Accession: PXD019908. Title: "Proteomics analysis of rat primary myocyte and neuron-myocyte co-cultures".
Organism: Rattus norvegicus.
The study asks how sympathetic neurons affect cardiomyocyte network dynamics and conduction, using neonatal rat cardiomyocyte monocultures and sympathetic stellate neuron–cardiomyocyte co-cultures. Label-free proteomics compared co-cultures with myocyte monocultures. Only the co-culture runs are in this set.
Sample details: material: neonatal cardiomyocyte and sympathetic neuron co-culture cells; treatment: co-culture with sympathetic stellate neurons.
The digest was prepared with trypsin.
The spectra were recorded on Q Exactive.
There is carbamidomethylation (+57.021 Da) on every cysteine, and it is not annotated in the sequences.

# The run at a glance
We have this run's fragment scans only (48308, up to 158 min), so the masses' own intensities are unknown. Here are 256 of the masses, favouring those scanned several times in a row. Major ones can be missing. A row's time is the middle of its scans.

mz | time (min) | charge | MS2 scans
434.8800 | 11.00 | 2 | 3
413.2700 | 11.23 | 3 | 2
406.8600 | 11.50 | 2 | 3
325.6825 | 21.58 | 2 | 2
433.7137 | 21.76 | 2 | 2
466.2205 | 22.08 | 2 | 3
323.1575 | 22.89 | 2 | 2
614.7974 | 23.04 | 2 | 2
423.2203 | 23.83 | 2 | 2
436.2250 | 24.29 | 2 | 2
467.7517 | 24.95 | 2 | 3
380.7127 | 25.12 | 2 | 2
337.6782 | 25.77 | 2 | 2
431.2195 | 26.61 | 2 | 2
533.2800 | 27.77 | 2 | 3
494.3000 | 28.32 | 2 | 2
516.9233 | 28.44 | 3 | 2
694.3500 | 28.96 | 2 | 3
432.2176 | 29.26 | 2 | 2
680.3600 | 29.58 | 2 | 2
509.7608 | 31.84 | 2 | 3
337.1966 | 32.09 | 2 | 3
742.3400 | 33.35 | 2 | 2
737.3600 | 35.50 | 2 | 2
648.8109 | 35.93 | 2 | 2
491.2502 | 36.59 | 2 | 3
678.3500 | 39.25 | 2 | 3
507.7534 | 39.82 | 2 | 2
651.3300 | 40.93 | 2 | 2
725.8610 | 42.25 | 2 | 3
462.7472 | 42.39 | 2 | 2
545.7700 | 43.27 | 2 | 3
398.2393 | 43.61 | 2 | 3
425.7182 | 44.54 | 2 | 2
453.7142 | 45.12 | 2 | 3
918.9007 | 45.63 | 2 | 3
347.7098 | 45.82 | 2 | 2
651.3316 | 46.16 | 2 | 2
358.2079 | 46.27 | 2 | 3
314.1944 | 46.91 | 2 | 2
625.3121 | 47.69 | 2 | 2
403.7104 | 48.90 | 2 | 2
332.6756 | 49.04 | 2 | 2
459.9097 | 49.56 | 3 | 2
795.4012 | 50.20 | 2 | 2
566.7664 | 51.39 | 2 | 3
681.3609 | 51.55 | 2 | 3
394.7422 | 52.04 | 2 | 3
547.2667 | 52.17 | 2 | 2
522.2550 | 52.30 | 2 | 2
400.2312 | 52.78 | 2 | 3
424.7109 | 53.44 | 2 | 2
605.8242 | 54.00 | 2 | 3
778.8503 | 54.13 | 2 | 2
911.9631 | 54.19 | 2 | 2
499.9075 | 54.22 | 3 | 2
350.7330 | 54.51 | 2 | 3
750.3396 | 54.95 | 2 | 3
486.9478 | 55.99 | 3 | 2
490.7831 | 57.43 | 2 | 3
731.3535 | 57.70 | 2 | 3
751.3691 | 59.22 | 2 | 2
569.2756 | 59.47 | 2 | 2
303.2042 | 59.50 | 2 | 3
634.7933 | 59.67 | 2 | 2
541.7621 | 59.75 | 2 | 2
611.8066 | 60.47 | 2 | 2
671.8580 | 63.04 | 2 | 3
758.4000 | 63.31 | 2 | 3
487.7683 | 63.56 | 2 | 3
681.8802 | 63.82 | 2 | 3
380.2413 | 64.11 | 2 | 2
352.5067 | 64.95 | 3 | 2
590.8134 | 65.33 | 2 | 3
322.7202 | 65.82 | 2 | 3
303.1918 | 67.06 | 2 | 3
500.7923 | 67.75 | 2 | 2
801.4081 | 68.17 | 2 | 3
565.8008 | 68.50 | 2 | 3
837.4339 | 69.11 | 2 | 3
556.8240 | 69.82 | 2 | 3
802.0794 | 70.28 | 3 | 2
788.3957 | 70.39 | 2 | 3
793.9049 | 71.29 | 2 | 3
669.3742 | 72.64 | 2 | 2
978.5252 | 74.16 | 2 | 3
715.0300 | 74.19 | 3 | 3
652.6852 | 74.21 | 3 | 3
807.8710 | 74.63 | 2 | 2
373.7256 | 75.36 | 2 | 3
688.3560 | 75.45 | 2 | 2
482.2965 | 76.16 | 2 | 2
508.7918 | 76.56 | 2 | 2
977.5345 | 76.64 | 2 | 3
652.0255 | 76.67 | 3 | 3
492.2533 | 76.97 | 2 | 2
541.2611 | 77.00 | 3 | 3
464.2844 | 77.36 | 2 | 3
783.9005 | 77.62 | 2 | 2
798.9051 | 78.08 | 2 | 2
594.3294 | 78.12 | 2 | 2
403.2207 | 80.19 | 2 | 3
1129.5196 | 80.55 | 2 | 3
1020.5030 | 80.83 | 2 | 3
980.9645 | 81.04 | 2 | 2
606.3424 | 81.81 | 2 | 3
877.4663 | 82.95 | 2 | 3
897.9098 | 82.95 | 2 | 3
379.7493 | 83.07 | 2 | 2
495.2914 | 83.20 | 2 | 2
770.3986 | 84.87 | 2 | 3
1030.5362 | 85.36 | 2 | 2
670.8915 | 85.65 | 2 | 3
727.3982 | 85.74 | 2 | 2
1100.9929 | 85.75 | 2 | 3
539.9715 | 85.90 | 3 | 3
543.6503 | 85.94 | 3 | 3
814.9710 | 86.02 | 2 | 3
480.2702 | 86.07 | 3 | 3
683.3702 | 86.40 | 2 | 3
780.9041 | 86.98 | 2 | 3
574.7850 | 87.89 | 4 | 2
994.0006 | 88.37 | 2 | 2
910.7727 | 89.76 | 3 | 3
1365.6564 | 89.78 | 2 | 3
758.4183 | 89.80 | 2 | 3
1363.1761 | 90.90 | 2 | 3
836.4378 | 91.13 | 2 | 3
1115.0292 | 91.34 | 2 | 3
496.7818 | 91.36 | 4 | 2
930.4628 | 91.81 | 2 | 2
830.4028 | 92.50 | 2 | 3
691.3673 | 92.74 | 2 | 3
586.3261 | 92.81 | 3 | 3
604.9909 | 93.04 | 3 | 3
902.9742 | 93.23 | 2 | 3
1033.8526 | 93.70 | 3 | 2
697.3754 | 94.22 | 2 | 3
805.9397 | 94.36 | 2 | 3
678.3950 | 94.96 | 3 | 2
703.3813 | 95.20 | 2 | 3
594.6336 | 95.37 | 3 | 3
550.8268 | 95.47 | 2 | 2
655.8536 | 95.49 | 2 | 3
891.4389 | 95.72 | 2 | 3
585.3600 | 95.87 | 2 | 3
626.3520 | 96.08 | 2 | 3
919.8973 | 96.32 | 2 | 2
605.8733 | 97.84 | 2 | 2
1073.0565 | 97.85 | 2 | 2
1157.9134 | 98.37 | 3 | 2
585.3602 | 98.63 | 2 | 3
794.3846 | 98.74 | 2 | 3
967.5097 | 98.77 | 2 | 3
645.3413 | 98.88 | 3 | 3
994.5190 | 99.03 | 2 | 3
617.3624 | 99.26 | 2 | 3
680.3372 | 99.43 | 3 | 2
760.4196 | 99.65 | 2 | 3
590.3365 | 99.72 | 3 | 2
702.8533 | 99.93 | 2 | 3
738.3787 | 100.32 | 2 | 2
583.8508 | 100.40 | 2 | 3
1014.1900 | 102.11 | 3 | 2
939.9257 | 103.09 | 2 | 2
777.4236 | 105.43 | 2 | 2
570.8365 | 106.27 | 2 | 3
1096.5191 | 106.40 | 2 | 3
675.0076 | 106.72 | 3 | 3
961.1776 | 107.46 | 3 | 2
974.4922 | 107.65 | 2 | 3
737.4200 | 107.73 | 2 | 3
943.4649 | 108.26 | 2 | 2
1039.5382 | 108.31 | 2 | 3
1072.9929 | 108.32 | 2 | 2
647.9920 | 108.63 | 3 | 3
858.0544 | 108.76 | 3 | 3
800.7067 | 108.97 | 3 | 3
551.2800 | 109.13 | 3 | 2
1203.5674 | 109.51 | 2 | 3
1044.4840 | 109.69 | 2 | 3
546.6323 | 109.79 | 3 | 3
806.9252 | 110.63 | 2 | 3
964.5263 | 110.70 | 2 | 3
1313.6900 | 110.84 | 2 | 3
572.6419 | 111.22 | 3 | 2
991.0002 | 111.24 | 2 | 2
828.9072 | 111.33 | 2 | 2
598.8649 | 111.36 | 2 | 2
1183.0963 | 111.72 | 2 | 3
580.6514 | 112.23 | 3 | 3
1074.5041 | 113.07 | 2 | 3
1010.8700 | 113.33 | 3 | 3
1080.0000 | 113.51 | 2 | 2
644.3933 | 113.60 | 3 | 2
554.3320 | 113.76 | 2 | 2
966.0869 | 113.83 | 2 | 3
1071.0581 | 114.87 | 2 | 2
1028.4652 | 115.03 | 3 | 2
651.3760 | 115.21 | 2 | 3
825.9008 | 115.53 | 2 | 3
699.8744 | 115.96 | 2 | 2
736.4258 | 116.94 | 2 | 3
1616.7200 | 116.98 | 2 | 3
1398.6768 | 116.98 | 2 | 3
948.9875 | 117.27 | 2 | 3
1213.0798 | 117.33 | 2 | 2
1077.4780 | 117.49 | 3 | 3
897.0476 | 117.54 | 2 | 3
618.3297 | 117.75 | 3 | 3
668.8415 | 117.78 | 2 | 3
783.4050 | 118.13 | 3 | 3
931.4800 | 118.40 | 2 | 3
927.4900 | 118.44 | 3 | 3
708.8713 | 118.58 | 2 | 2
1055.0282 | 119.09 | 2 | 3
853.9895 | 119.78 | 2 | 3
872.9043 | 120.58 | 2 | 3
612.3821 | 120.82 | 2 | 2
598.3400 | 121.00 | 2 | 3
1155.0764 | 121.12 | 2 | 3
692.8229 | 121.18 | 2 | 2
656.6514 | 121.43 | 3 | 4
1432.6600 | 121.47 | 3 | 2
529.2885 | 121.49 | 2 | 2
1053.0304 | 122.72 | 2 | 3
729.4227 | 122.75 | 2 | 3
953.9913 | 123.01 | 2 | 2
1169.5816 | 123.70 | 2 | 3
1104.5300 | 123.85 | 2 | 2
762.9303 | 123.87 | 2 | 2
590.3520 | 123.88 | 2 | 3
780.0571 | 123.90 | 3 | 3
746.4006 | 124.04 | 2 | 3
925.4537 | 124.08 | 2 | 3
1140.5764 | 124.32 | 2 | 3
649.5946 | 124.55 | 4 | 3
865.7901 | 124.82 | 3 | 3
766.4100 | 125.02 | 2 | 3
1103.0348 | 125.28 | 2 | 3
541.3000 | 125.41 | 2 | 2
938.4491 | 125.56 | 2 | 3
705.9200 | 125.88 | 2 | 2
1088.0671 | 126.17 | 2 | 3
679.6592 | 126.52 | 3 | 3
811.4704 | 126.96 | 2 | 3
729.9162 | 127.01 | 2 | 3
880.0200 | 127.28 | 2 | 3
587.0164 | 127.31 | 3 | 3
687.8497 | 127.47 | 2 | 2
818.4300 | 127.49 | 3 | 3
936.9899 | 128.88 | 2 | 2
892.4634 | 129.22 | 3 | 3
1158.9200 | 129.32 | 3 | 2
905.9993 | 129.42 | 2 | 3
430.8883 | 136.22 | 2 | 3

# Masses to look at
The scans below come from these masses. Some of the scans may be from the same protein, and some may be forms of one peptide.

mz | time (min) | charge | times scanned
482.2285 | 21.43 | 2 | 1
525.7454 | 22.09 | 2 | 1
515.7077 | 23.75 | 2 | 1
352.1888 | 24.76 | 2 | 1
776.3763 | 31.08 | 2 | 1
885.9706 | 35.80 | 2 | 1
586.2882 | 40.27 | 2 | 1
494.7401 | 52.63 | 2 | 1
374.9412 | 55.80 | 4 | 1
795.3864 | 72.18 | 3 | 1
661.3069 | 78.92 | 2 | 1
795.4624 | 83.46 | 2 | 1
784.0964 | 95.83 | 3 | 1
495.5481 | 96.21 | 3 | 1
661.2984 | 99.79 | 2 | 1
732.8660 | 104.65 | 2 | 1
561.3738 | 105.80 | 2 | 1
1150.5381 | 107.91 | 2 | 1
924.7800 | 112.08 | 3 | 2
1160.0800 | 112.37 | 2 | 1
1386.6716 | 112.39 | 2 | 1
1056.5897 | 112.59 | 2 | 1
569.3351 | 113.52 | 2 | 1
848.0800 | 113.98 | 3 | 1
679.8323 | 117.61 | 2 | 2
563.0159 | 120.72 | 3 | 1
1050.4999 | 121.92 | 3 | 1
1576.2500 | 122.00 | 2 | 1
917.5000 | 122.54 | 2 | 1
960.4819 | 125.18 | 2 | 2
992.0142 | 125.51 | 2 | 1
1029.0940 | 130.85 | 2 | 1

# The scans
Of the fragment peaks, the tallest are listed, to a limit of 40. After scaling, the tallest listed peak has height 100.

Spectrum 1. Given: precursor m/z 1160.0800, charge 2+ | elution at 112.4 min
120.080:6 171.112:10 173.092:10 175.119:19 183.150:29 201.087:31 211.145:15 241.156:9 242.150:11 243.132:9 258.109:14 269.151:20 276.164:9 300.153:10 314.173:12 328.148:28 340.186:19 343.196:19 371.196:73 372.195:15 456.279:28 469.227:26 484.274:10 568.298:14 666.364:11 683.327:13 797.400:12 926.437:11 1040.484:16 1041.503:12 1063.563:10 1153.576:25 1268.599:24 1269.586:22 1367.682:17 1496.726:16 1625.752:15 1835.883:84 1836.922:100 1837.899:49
Ion assignments:
mz,ion
171.112,LG internal
173.092,a2
175.119,y1
183.150,IP-CO internal
201.087,b2
211.145,IP internal
243.132,EL internal
276.164,y2
300.153,ELG internal
314.173,b3
340.186,PLE internal
343.196,a4
371.196,b4
456.279,a5
469.227,PLEE internal
484.274,b5
568.298,PLEEV internal
666.364,y5
683.327,PLEEVD internal
797.400,y6
926.437,y7
1040.484,y8
1153.576,y9
1268.599,y10
1367.682,y11
1496.726,y12
1625.752,y13
1835.883,y15
Leading candidate: AELGIPLEEVDLNEMNYLTR
Chance of being right: 99%
Not ruled out: none close
Protein: Isopentenyl-diphosphate Delta-isomerase 1 (Idi1, O35760)

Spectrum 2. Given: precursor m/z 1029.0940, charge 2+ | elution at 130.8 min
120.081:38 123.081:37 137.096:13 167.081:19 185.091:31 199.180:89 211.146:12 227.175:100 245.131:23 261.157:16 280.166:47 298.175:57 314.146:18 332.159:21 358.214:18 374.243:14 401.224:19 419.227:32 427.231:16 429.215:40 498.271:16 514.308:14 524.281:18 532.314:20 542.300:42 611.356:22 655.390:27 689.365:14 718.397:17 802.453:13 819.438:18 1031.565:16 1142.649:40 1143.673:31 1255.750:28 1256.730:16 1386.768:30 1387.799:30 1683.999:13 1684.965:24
Ion assignments:
mz,ion
120.081,imm(F)
167.081,PS-H2O internal
185.091,PS internal
199.180,a2
211.146,LP internal
227.175,b2
245.131,FP internal
261.157,y2
280.166,PSI-H2O internal
298.175,PSI internal
332.159,FPS internal
358.214,IFP internal
374.243,b3
419.227,y4
429.215,PSIM internal
498.271,PLTW internal
514.308,y5-H2O
532.314,y5
542.300,PSIML internal
611.356,PLTWL internal
655.390,PSIMLL internal
718.397,y6
802.453,b7
819.438,y7
1142.649,y10
1255.750,y11
1386.768,y12
Leading candidate: IIFPSIMLLPLTWLSANK
Chance of being right: 99%
Not ruled out: none close
Protein: NADH-ubiquinone oxidoreductase chain 4 (Mt-nd4, P05508)

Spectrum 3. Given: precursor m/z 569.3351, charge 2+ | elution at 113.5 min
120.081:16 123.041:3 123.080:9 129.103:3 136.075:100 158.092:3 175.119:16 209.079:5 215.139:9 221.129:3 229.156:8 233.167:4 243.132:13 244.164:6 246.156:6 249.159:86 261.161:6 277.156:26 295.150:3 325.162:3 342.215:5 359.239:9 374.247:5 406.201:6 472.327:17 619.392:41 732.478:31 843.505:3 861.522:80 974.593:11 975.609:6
Ion assignments:
mz,ion
120.081,imm(F)
136.075,imm(Y)
158.092,y1-NH3
175.119,y1
215.139,LE-CO internal
233.167,LF-CO internal
243.132,LE internal
246.156,y2
249.159,a2
261.161,LF internal
277.156,b2
342.215,y3-NH3
359.239,y3
374.247,LFL internal
406.201,b3
472.327,y4
619.392,y5
732.478,y6
843.505,y7-H2O
861.522,y7
974.593,y8
Leading candidate: YLELFLLAR
Chance of being right: 99%
Not ruled out: none close
Protein: Myb-binding protein 1A (Mybbp1a, O35821)

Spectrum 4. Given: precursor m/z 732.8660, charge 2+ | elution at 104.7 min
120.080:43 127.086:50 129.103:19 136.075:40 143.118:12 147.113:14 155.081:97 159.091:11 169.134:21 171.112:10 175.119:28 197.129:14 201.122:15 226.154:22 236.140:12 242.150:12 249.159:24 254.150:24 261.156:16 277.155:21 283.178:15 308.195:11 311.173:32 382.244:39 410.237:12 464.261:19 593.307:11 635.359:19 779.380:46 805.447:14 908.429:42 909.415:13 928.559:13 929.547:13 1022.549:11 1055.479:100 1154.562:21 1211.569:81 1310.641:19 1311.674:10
Ion assignments:
mz,ion
120.080,imm(F)
127.086,a2
155.081,b2
159.091,imm(W)
169.134,PV-CO internal
175.119,y1
197.129,PV internal
226.154,a3
236.140,b3-H2O
254.150,b3
283.178,a4
311.173,b4
382.244,a5
410.237,b5
464.261,y4
593.307,y5
779.380,y6
908.429,y7
1055.479,y8
1154.562,y9
1211.569,y10
1310.641,y11
Leading candidate: GPVGVFEWEAFAR
Chance of being right: 99%
Not ruled out: none close
Protein: Phosphoglycerate kinase 1 (Pgk1, P16617)

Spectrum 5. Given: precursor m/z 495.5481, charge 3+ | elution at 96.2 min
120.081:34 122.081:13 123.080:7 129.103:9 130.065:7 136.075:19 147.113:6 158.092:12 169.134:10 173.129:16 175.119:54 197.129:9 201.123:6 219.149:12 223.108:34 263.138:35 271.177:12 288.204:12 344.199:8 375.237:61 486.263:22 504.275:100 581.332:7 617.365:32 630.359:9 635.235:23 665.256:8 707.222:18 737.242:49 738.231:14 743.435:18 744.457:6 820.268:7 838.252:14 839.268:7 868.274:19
Ion assignments: -
Leading candidate: unidentified

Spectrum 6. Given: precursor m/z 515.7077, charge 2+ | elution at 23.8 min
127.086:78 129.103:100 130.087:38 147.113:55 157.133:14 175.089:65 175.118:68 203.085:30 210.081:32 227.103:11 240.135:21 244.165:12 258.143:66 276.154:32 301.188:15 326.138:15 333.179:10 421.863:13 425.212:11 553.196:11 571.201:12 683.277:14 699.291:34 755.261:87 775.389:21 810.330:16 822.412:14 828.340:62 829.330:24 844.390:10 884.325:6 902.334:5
Ion assignments:
mz,ion
129.103,y1-H2O
130.087,y1-NH3
147.113,y1
258.143,y2-H2O
276.154,y2
755.261,b6
810.330,y6-H2O
828.340,y6
884.325,b7
Leading candidate: DSTCQYEK
Chance of being right: 85%
Not ruled out: something unlisted, probability 15%
Protein: GRIP and coiled-coil domain-containing protein 2 (Gcc2, D3ZZL9)

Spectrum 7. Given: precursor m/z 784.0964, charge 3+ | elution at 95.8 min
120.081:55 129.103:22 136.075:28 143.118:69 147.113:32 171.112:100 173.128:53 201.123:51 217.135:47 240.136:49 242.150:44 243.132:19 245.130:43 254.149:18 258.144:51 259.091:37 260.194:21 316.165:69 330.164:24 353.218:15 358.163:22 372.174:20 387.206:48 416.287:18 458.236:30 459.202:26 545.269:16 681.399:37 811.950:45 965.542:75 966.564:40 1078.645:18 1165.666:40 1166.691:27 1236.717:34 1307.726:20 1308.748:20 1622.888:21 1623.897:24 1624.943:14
Ion assignments:
mz,ion
120.081,imm(F)
129.103,y1-H2O
143.118,a2
147.113,y1
171.112,b2
173.128,SL-CO internal
201.123,SL internal
217.135,PF-CO internal
240.136,b3-H2O
243.132,LE internal
245.130,PF internal
258.144,b3
259.091,EE internal
260.194,y2
316.165,PFA internal
330.164,SLE internal
353.218,b4-H2O
358.163,EEV internal
372.174,LEE internal
416.287,y4
458.236,PFAAA internal
545.269,PFAAAS internal
681.399,y6
811.950,y16++
965.542,y9
1078.645,y10
1165.666,y11
1236.717,y12
1307.726,y13
1622.888,y16
1623.897,y16 13C
Leading candidate: VASLEEVPFAAASIGQVHQGVLK
Chance of being right: 99%
Not ruled out: none close
Protein: Atypical kinase COQ8B, mitochondrial (Coq8b, Q6AY19)

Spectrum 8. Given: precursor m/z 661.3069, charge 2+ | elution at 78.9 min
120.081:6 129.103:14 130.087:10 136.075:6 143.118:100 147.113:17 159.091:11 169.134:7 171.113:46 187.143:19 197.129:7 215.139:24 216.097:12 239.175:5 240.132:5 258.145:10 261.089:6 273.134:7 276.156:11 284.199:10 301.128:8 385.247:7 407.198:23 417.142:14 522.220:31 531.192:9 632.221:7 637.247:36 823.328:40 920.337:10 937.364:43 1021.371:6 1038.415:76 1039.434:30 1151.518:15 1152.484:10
Ion assignments: -
Leading candidate: unassigned

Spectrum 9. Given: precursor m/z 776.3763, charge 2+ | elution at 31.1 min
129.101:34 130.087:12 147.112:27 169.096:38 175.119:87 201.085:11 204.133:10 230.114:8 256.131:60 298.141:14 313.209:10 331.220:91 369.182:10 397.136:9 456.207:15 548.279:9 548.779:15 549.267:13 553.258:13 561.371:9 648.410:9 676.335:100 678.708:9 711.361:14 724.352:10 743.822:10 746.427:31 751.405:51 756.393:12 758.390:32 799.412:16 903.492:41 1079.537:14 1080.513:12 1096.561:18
Ion assignments:
mz,ion
169.096,PA internal
175.119,y1
201.085,b2
256.131,PAS internal
298.141,b3
313.209,y2-H2O
331.220,y2
369.182,b4
456.207,b5
548.779,y10++
553.258,b6
676.335,y13++
711.361,y6-NH3
799.412,y7
1079.537,y10-NH3
1096.561,y10
Leading candidate: AEPASPAEAPQGDRR
Chance of being right: 99%
Not ruled out: none close
Protein: Myb-binding protein 1A (Mybbp1a, O35821)

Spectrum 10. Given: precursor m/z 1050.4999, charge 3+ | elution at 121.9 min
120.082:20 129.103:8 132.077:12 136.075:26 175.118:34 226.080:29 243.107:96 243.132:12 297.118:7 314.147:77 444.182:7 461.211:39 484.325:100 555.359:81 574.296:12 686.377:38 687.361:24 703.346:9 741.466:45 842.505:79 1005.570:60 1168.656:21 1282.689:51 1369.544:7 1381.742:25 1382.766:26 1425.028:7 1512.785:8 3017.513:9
Ion assignments:
mz,ion
120.082,imm(F)
136.075,imm(Y)
175.118,y1
226.080,b2-NH3
243.107,b2
243.132,IE internal
297.118,b3-NH3
314.147,b3
444.182,b4-NH3
461.211,b4
484.325,y4
555.359,y5
574.296,b5
703.346,b6
741.466,y7
842.505,y8
1005.570,y9
1282.689,y11
1381.742,y12
1512.785,y13
Leading candidate: NQAFIEMSTEEAANTMVNYYTSVAPVLR
Chance of being right: 99%
Not ruled out: none close
Protein: Polypyrimidine tract-binding protein 1 (Ptbp1, Q00438)

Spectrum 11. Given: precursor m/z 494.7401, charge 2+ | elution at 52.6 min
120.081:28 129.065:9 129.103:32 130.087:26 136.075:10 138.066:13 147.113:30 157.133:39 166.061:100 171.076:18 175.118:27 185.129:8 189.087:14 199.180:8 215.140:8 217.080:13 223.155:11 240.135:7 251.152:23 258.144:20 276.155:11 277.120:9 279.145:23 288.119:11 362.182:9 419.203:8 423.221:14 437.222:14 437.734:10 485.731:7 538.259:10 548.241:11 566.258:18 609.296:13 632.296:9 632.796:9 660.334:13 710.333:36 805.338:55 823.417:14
Ion assignments:
mz,ion
120.081,imm(F)
129.103,y1-H2O
130.087,y1-NH3
147.113,y1
258.144,y2-H2O
276.155,y2
419.203,b4-H2O
423.221,y3
437.222,b4
485.731,precursor-H2O++
548.241,b5-H2O
566.258,b5
Leading candidate: EHVAEFEK
Chance of being right: 95%
Not ruled out: none close
Protein: GRIP and coiled-coil domain-containing protein 2 (Gcc2, D3ZZL9)

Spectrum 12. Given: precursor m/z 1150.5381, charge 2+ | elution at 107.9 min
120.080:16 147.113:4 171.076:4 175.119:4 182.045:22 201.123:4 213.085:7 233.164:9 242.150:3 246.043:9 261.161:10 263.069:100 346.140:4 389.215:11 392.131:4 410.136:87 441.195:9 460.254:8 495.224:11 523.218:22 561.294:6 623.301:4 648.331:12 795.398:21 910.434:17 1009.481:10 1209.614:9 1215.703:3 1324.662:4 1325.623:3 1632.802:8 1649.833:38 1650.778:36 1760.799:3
Ion assignments:
mz,ion
120.080,imm(F)
147.113,y1
201.123,SL internal
213.085,PD internal
233.164,FL-CO internal
242.150,LQ internal
261.161,FL internal
263.069,b2
346.140,b3-CH4SO
389.215,y3
392.131,b3-H2O
410.136,b3
441.195,PDLD internal
460.254,y4
495.224,a4
523.218,b4
561.294,y5
648.331,y6
795.398,y7
910.434,y8
1009.481,y9
1209.614,y11
1324.662,y12
1632.802,y15-NH3
1649.833,y15
1760.799,y16-NH3
Leading candidate: DM(ox)FLQPDLDSLVDFSTANQK
Chance of being right: 99%
Not ruled out: none close
Protein: Myb-binding protein 1A (Mybbp1a, O35821)

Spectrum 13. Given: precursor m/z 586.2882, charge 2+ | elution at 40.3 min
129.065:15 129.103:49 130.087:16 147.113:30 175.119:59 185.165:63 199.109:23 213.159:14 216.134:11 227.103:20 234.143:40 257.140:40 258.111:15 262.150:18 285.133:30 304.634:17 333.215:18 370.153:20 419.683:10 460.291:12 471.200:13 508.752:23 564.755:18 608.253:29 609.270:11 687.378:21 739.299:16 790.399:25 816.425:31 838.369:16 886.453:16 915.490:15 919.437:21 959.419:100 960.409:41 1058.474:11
Ion assignments:
mz,ion
129.103,y1-H2O
130.087,y1-NH3
147.113,y1
216.134,y2-H2O
234.143,y2
257.140,a2
285.133,b2
304.634,b5++
333.215,y3
370.153,b6++
419.683,b7++
471.200,b4
508.752,y9-NH3++
608.253,b5
739.299,b6
838.369,b7
886.453,y8
Leading candidate: HFGEHMVVSK as its M+1 isotope
Chance of being right: 99%
Not ruled out: none close
Protein: Myb-binding protein 1A (Mybbp1a, O35821)

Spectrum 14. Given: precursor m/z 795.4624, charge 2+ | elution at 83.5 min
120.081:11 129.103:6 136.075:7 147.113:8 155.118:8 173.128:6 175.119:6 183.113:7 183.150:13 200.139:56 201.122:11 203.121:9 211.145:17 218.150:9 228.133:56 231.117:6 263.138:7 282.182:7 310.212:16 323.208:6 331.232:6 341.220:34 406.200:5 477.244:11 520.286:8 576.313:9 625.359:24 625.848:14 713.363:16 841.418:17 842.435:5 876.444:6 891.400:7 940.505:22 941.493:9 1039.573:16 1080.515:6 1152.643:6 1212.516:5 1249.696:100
Ion assignments:
mz,ion
175.119,y1
183.150,LP-CO internal
200.139,a2
211.145,LP internal
228.133,b2
310.212,PIV internal
323.208,b3-H2O
341.220,b3
406.200,y4
477.244,y5
520.286,y10++
576.313,y6
625.359,y12++
713.363,y7
841.418,y8
940.505,y9
1039.573,y10
1152.643,y11
1249.696,y12
Leading candidate: NLLPIVVQHVAGSSR
Chance of being right: 99%
Not ruled out: none close
Protein: Myb-binding protein 1A (Mybbp1a, O35821)

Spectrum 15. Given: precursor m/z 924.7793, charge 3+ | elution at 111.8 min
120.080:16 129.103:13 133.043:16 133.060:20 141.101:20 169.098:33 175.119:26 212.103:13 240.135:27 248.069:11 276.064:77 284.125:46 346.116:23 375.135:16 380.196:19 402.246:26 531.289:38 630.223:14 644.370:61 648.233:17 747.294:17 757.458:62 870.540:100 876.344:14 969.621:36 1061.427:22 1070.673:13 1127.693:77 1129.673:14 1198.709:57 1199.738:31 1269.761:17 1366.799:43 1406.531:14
Ion assignments:
mz,ion
133.043,imm(C(cam))
141.101,PA-CO internal
169.098,PA internal
175.119,y1
212.103,NP internal
240.135,PAA internal
248.069,a2
276.064,b2
346.116,NAC internal
375.135,b3
402.246,y3
531.289,y4
630.223,b6-H2O
644.370,y5
648.233,b6
747.294,b7
757.458,y6
870.540,y7
876.344,b8
969.621,y8
1061.427,b10
1070.673,y9
1127.693,y10
1198.709,y11
1269.761,y12
1366.799,y13
1406.531,b13
Leading candidate: DCVGSEVENACANPAAGTVILLENLR
Chance of being right: 99%
Not ruled out: none close
Protein: Phosphoglycerate kinase 1 (Pgk1, P16617)

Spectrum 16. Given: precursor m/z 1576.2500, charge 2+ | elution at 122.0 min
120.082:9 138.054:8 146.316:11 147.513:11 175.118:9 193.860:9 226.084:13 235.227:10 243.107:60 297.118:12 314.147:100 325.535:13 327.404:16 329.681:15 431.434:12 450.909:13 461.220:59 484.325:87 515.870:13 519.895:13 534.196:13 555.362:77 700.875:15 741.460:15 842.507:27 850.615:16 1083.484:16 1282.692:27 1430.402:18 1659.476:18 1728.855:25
Ion assignments:
mz,ion
120.082,imm(F)
175.118,y1
226.084,b2-NH3
243.107,b2
297.118,b3-NH3
314.147,b3
461.220,b4
484.325,y4
555.362,y5
741.460,y7
842.507,y8
1282.692,y11
Leading candidate: NQAFIEMSTEEAANTMVNYYTSVAPVLR as its M+2 isotope
Chance of being right: 65%
Not ruled out: NQAFIEMSTEEAAN(deam)TMVNYYTSVAPVLR as its M+1 isotope, probability 20%
The extra dalton could be deamidation or an isotope peak.
Protein: Polypyrimidine tract-binding protein 1 (Ptbp1, Q00438)

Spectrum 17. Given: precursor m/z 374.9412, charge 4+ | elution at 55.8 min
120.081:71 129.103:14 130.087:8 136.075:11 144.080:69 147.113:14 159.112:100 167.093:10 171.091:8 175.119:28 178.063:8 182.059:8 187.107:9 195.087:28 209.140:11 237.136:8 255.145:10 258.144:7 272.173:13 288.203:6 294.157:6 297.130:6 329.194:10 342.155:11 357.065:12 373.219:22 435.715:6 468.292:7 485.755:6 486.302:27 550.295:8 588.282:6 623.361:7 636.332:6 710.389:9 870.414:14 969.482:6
Ion assignments:
mz,ion
120.081,imm(F)
159.112,a2
167.093,GH-CO internal
175.119,y1
187.107,b2
195.087,GH internal
209.140,HV-CO internal
237.136,HV internal
255.145,y2-NH3
272.173,y2
294.157,GHV internal
342.155,FGH internal
373.219,y3
435.715,y7++
468.292,y4-H2O
486.302,y4
623.361,y5
710.389,y6
870.414,y7
969.482,y8
Leading candidate: SVFGHVCSHLTPR
Chance of being right: 99%
Not ruled out: none close
Protein: Myb-binding protein 1A (Mybbp1a, O35821)

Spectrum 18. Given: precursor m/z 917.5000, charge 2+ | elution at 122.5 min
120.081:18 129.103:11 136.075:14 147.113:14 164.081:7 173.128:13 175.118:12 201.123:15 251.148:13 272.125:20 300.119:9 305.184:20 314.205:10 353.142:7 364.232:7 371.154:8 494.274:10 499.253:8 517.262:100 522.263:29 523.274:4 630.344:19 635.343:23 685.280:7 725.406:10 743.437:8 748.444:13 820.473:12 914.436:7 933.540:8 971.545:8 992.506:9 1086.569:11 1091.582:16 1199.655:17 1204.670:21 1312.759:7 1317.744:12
Ion assignments:
mz,ion
129.103,y1-H2O
147.113,y1
201.123,y2-NH3
272.125,b3
300.119,PDS internal
305.184,y3
371.154,PDSA internal
494.274,a5
499.253,y5-H2O
517.262,y5
522.263,b5
630.344,y6
635.343,b6
725.406,y13++
743.437,y7
748.444,b7
971.545,y9
992.506,b9
1086.569,y10
1091.582,b10
1199.655,y11
1204.670,b11
1312.759,y12
1317.744,b12
Leading candidate: N(deam)GVIHLIDEVLIPDSAK
Chance of being right: 98%
Not ruled out: none close
Protein: Periostin (Postn, A0A8I6AHK0)

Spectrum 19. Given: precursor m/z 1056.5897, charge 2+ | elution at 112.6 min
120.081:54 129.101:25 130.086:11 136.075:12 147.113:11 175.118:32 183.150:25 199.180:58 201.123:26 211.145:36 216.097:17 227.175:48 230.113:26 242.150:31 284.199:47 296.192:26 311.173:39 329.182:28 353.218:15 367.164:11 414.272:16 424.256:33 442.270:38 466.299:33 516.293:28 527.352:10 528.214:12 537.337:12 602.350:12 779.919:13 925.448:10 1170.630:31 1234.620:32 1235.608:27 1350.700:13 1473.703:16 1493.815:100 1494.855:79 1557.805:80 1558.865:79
Ion assignments:
mz,ion
175.118,y1
199.180,a2
216.097,GAS internal
227.175,b2
242.150,LGA internal
284.199,b3
329.182,LGAS internal
414.272,a5
424.256,b5-H2O
442.270,b5
537.337,b6-H2O
1234.620,y10
1557.805,y13
Leading candidate: LLGASLPLLSDEQLQLVM(ox)R
Chance of being right: 90%
Not ruled out: none close
Protein: Myb-binding protein 1A (Mybbp1a, O35821)

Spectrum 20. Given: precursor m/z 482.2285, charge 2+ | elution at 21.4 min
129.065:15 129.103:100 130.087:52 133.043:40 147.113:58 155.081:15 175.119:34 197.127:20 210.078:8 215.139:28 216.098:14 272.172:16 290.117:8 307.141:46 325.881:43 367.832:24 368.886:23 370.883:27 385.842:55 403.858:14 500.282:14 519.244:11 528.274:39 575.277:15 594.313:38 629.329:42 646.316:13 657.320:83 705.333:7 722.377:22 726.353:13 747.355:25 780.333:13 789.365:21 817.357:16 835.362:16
Ion assignments:
mz,ion
129.103,y1-H2O
130.087,y1-NH3
133.043,imm(C(cam))
147.113,y1
290.117,y2-NH3
307.141,y2
500.282,a4
528.274,b4
629.329,a5
657.320,b5
817.357,b6
Leading candidate: RLEEECK
Chance of being right: 60%
Not ruled out: something unlisted, probability 40%

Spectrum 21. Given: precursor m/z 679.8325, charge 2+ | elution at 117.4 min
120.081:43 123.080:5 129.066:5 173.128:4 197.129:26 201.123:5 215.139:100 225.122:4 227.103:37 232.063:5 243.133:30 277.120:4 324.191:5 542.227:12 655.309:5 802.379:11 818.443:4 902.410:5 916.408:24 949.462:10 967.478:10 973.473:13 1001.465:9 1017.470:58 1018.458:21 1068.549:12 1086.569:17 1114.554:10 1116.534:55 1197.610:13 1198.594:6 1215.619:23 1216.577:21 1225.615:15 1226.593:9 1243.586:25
Ion assignments: -
Leading candidate: unknown

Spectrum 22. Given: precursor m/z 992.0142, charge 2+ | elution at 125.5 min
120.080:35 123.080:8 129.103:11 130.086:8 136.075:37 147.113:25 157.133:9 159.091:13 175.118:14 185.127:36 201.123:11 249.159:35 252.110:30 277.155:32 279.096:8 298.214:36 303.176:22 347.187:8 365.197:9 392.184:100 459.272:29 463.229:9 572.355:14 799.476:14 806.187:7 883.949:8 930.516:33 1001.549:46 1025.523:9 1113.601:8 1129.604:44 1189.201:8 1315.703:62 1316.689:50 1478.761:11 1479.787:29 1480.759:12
Ion assignments:
mz,ion
136.075,imm(Y)
159.091,imm(W)
175.118,y1
249.159,a2
277.155,b2
279.096,YD internal
303.176,y2
392.184,b3
459.272,y4
572.355,y5
799.476,y7
930.516,y8
1001.549,y9
1129.604,y10
1315.703,y11
1478.761,y12
Leading candidate: LYDLYWQAMNLLGVQR
Chance of being right: 99%
Not ruled out: none close
Protein: Myb-binding protein 1A (Mybbp1a, O35821)

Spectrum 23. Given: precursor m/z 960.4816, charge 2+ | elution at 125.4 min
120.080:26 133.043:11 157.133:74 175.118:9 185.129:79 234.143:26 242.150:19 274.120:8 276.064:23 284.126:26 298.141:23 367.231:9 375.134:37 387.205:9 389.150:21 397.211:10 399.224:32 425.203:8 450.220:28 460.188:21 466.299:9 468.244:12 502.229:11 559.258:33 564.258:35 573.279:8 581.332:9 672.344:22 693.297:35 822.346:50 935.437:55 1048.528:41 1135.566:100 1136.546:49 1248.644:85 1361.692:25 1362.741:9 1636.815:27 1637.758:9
Ion assignments:
mz,ion
133.043,imm(C(cam))
157.133,a2
185.129,b2
234.143,y2
274.120,CI internal
276.064,DC internal
375.134,VDC internal
387.205,CII internal
389.150,DCI internal
399.224,b4
450.220,y4
559.258,b5
564.258,y5
672.344,b6
693.297,y6
822.346,y7
935.437,y8
1048.528,y9
1135.566,y10
1248.644,y11
1361.692,y12
Leading candidate: AIVDCIISIIEENSESK
Chance of being right: 99%
Not ruled out: none close
Protein: Coatomer subunit gamma-1 (Copg1, Q4AEF8)

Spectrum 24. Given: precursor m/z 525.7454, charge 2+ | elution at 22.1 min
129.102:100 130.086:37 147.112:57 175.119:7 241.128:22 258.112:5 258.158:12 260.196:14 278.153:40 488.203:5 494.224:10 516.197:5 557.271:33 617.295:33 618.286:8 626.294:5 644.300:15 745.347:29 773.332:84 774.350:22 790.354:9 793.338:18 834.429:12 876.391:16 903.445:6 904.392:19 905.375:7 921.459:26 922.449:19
Ion assignments:
mz,ion
129.102,y1-H2O
130.086,y1-NH3
147.112,y1
241.128,b2-NH3
258.158,b2
278.153,y2
494.224,y4
557.271,b5
626.294,b6-H2O
644.300,b6
745.347,a7
773.332,b7
793.338,y7
876.391,a8
904.392,b8
Leading candidate: TRPSDSEMK
Chance of being right: 99%
Not ruled out: none close
Protein: Myb-binding protein 1A (Mybbp1a, O35821)

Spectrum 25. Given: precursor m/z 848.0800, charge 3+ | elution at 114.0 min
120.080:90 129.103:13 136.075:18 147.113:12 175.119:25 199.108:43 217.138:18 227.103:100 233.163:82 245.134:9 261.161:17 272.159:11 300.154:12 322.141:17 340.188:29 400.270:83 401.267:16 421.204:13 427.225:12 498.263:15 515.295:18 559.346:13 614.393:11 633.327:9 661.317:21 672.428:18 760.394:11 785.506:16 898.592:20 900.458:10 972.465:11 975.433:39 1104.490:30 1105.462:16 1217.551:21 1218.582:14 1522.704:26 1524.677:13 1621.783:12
Ion assignments:
mz,ion
120.080,imm(F)
136.075,imm(Y)
175.119,y1
199.108,PE-CO internal
227.103,PE internal
233.163,a2
261.161,b2
322.141,SAY internal
340.188,IPE internal
400.270,y3
498.263,y4-NH3
515.295,y4
975.433,y8
1104.490,y9
1217.551,y10
1522.704,y13
1621.783,y14
Leading candidate: FIPEISAYVGTFLEGCQDDPKR
Chance of being right: 90%
Not ruled out: none close
Protein: Myb-binding protein 1A (Mybbp1a, O35821)

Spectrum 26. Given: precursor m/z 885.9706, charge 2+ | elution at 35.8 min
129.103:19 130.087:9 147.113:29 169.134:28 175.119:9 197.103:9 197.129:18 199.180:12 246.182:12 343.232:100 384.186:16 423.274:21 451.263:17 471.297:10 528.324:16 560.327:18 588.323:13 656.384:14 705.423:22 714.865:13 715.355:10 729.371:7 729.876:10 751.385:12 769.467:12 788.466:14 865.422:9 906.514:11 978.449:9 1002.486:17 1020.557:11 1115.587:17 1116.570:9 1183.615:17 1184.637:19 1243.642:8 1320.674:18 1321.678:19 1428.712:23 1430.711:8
Ion assignments:
mz,ion
129.103,y1-H2O
130.087,y1-NH3
147.113,y1
169.134,PV-CO internal
197.129,PV internal
199.180,a2
246.182,y2
343.232,y3
423.274,a4
451.263,b4
471.297,y4
528.324,y5
560.327,a5
588.323,b5
656.384,y6
714.865,b12++
729.371,y12++
729.876,y12++ 13C
751.385,b6
769.467,y7
865.422,b7
906.514,y8
1002.486,b8
1020.557,y9
1115.587,b9
1183.615,y10
1243.642,b10
1320.674,y11
1321.678,y11 13C
1428.712,b12
Leading candidate: ILSHHYNHLQGQPVK
Chance of being right: 99%
Not ruled out: none close
Protein: Myb-binding protein 1A (Mybbp1a, O35821)

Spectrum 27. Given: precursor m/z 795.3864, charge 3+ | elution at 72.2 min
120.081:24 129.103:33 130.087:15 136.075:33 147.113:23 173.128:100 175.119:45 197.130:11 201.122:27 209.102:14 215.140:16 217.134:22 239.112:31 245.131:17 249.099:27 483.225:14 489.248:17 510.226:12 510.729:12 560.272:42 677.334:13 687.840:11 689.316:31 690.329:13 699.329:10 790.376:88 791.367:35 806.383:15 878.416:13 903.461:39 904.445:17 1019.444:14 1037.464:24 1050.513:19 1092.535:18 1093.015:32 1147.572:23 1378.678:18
Ion assignments:
mz,ion
120.081,imm(F)
173.128,a2
175.119,y1
197.130,LT-H2O internal
201.122,b2
215.140,LT internal
489.248,y4
560.272,y5
689.316,y6
790.376,y7
878.416,y16-NH3++
903.461,y8
904.445,b18-NH3++
1050.513,y9
1092.535,y21++
1147.572,y10
1378.678,y13
Leading candidate: SLPGGSLQHEGSSPFLTEANAER
Chance of being right: 90%
Not ruled out: none close
Protein: Atypical kinase COQ8B, mitochondrial (Coq8b, Q6AY19)

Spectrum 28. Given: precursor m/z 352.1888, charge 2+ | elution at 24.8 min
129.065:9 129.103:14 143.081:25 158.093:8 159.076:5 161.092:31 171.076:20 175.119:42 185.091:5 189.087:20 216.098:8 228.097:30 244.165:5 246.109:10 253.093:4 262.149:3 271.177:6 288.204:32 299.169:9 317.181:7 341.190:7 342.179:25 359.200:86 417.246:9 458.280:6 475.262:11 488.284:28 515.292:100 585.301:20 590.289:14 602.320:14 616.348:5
Ion assignments:
mz,ion
158.093,y1-NH3
159.076,TG internal
161.092,a2
171.076,b2-H2O
175.119,y1
185.091,PS internal
189.087,b2
228.097,b3-H2O
246.109,b3
262.149,y2
341.190,y3-H2O
342.179,y3-NH3
359.200,y3
458.280,y4
515.292,y5
616.348,y6
Leading candidate: STGVPSR
Chance of being right: 99%
Not ruled out: none close
Protein: Polypyrimidine tract-binding protein 1 (Ptbp1, Q00438)

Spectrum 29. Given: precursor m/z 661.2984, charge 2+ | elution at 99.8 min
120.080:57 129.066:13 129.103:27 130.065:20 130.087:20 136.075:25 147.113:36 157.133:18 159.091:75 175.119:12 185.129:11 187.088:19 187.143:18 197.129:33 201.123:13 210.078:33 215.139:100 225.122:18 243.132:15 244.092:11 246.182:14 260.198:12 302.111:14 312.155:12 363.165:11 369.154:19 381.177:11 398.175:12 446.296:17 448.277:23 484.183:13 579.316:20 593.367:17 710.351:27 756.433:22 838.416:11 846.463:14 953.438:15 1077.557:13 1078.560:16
Ion assignments:
mz,ion
129.103,y1-H2O
130.087,y1-NH3
147.113,y1
159.091,imm(W)
260.198,y2
369.154,b3
448.277,y4
484.183,b4
579.316,y5
710.351,y6
838.416,y7
953.438,y8
Leading candidate: (pyro)-QAWDQMMSTLK
Chance of being right: 99%
Not ruled out: none close
Protein: Myb-binding protein 1A (Mybbp1a, O35821)
Likely co-fragmented peptide: ELSSFYFSIVK [z=2] - b2 243.132, y2 246.182, y4 446.296, y5 593.367, y6 756.433, y9 1077.557

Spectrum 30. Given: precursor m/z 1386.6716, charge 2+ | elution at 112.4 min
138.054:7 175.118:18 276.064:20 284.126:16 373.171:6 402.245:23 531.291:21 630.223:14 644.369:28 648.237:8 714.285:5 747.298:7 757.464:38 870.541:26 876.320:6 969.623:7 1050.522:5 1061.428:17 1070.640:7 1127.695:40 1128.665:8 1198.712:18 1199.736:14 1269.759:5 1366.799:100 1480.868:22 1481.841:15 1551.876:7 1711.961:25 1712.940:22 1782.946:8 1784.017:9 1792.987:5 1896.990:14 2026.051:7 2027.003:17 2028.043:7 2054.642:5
Same neutral mass as scan 15, at another charge. Shared peaks include that scan's y5, y6, y7, y8, y10, y11, y12 and y13.
Ion assignments:
mz,ion
175.118,y1
276.064,b2
373.171,VGSE internal
402.245,y3
531.291,y4
630.223,b6-H2O
644.369,y5
648.237,b6
747.298,b7
757.464,y6
870.541,y7
969.623,y8
1061.428,b10
1070.640,y9
1127.695,y10
1198.712,y11
1269.759,y12
1366.799,y13
1480.868,y14
1551.876,y15
1782.946,y17
1896.990,y18
2026.051,y19
Leading candidate: DCVGSEVENACANPAAGTVILLENLR
Chance of being right: 99%
Not ruled out: none close
Protein: Phosphoglycerate kinase 1 (Pgk1, P16617)

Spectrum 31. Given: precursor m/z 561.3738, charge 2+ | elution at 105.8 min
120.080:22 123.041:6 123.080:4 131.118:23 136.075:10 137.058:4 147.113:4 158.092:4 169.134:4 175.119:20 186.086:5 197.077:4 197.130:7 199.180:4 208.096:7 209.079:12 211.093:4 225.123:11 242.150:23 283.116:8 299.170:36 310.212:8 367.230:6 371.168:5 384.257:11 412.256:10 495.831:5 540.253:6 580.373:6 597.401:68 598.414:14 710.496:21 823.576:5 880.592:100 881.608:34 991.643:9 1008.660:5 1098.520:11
Ion assignments:
mz,ion
158.092,y1-NH3
169.134,PV-CO internal
175.119,y1
186.086,QG internal
197.130,PV internal
225.123,b2-NH3
242.150,b2
299.170,b3
310.212,IPV internal
384.257,y3-NH3
412.256,b4
580.373,y5-NH3
597.401,y5
710.496,y6
823.576,y7
880.592,y8
991.643,y9-NH3
1008.660,y9
Leading candidate: IQGLIPVLLR
Chance of being right: 99%
Not ruled out: none close
Protein: Atypical kinase COQ8B, mitochondrial (Coq8b, Q6AY19)

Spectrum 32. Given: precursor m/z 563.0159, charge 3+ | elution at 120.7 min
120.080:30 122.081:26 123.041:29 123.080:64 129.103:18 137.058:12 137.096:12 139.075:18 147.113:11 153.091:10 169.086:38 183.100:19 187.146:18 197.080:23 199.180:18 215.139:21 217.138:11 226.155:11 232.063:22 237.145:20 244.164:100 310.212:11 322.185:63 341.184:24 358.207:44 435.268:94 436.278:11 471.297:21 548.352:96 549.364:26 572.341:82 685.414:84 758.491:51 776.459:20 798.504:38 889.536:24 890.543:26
Ion assignments:
mz,ion
129.103,y1-H2O
147.113,y1
215.139,LT internal
226.155,y2-H2O
244.164,y2
322.185,b3
341.184,y3-NH3
358.207,y3
435.268,b4
471.297,y4
548.352,b5
572.341,y5
685.414,y6
758.491,b7
798.504,y7
889.536,b8
890.543,b8 13C
Leading candidate: ALHIIPLMLLTINPK
Chance of being right: 99%
Not ruled out: none close
Protein: NADH-ubiquinone oxidoreductase chain 4 (Mt-nd4, P05508)

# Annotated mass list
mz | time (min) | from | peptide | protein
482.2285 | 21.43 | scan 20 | RLEEECK (uncertain) | -
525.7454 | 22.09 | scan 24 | TRPSDSEMK | Mybbp1a
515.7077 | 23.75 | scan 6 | DSTCQYEK | Gcc2
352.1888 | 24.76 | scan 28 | STGVPSR | Ptbp1
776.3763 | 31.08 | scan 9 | AEPASPAEAPQGDRR | Mybbp1a
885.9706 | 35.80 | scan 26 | ILSHHYNHLQGQPVK | Mybbp1a
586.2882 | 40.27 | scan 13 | HFGEHMVVSK as its M+1 isotope | Mybbp1a
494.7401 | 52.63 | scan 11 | EHVAEFEK | Gcc2
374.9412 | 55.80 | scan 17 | SVFGHVCSHLTPR | Mybbp1a
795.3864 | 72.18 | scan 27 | SLPGGSLQHEGSSPFLTEANAER | Coq8b
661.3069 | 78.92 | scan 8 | unknown | -
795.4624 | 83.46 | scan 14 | NLLPIVVQHVAGSSR | Mybbp1a
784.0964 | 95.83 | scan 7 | VASLEEVPFAAASIGQVHQGVLK | Coq8b
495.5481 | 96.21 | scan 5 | unknown | -
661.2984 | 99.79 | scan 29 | (pyro)-QAWDQMMSTLK | Mybbp1a
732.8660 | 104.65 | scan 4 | GPVGVFEWEAFAR | Pgk1
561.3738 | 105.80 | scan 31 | IQGLIPVLLR | Coq8b
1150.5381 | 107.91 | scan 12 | DM(ox)FLQPDLDSLVDFSTANQK | Mybbp1a
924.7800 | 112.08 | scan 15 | DCVGSEVENACANPAAGTVILLENLR | Pgk1
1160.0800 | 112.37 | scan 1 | AELGIPLEEVDLNEMNYLTR | Idi1
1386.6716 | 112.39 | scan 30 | DCVGSEVENACANPAAGTVILLENLR | Pgk1
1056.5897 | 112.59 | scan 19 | LLGASLPLLSDEQLQLVM(ox)R | Mybbp1a
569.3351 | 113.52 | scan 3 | YLELFLLAR | Mybbp1a
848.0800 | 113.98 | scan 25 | FIPEISAYVGTFLEGCQDDPKR | Mybbp1a
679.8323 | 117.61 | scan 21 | unknown | -
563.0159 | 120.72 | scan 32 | ALHIIPLMLLTINPK | Mt-nd4
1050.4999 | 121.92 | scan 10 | NQAFIEMSTEEAANTMVNYYTSVAPVLR | Ptbp1
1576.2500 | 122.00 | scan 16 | NQAFIEMSTEEAANTMVNYYTSVAPVLR as its M+2 isotope (uncertain) | Ptbp1
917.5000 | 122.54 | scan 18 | N(deam)GVIHLIDEVLIPDSAK | Postn
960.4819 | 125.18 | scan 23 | AIVDCIISIIEENSESK | Copg1
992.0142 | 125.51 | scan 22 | LYDLYWQAMNLLGVQR | Mybbp1a
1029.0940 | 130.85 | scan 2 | IIFPSIMLLPLTWLSANK | Mt-nd4

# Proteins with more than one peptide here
- Scans 2 and 32: 2 peptides of NADH-ubiquinone oxidoreductase chain 4 (Mt-nd4, P05508). These scans cover residues 4-21 and 438-452 of its 459 residues.
- Scans 3, 9, 12, 13, 14, 17, 19, 22, 24, 25, 26 and 29: 12 peptides of Myb-binding protein 1A (Mybbp1a, O35821). These scans cover residues 10-24, 61-69, 163-177, 212-220, 306-324, 330-339, 346-367, 410-429, 569-579, 670-682, 1008-1022 and 1134-1149 of its 1344 residues.
- Scans 4, 15 and 30: 2 peptides of Phosphoglycerate kinase 1 (Pgk1, P16617). These scans cover residues 98-123 and 338-350 of its 417 residues.
- Scans 6 and 11: 2 peptides of GRIP and coiled-coil domain-containing protein 2 (Gcc2, D3ZZL9). These scans cover residues 712-719 and 1047-1054 of its 1679 residues.
- Scans 7, 27 and 31: 3 peptides of Atypical kinase COQ8B, mitochondrial (Coq8b, Q6AY19). These scans cover residues 115-137, 203-225 and 462-471 of its 528 residues.
- Scans 10, 16 and 28: 2 peptides of Polypyrimidine tract-binding protein 1 (Ptbp1, Q00438). These scans cover residues 52-58 and 94-121 of its 556 residues.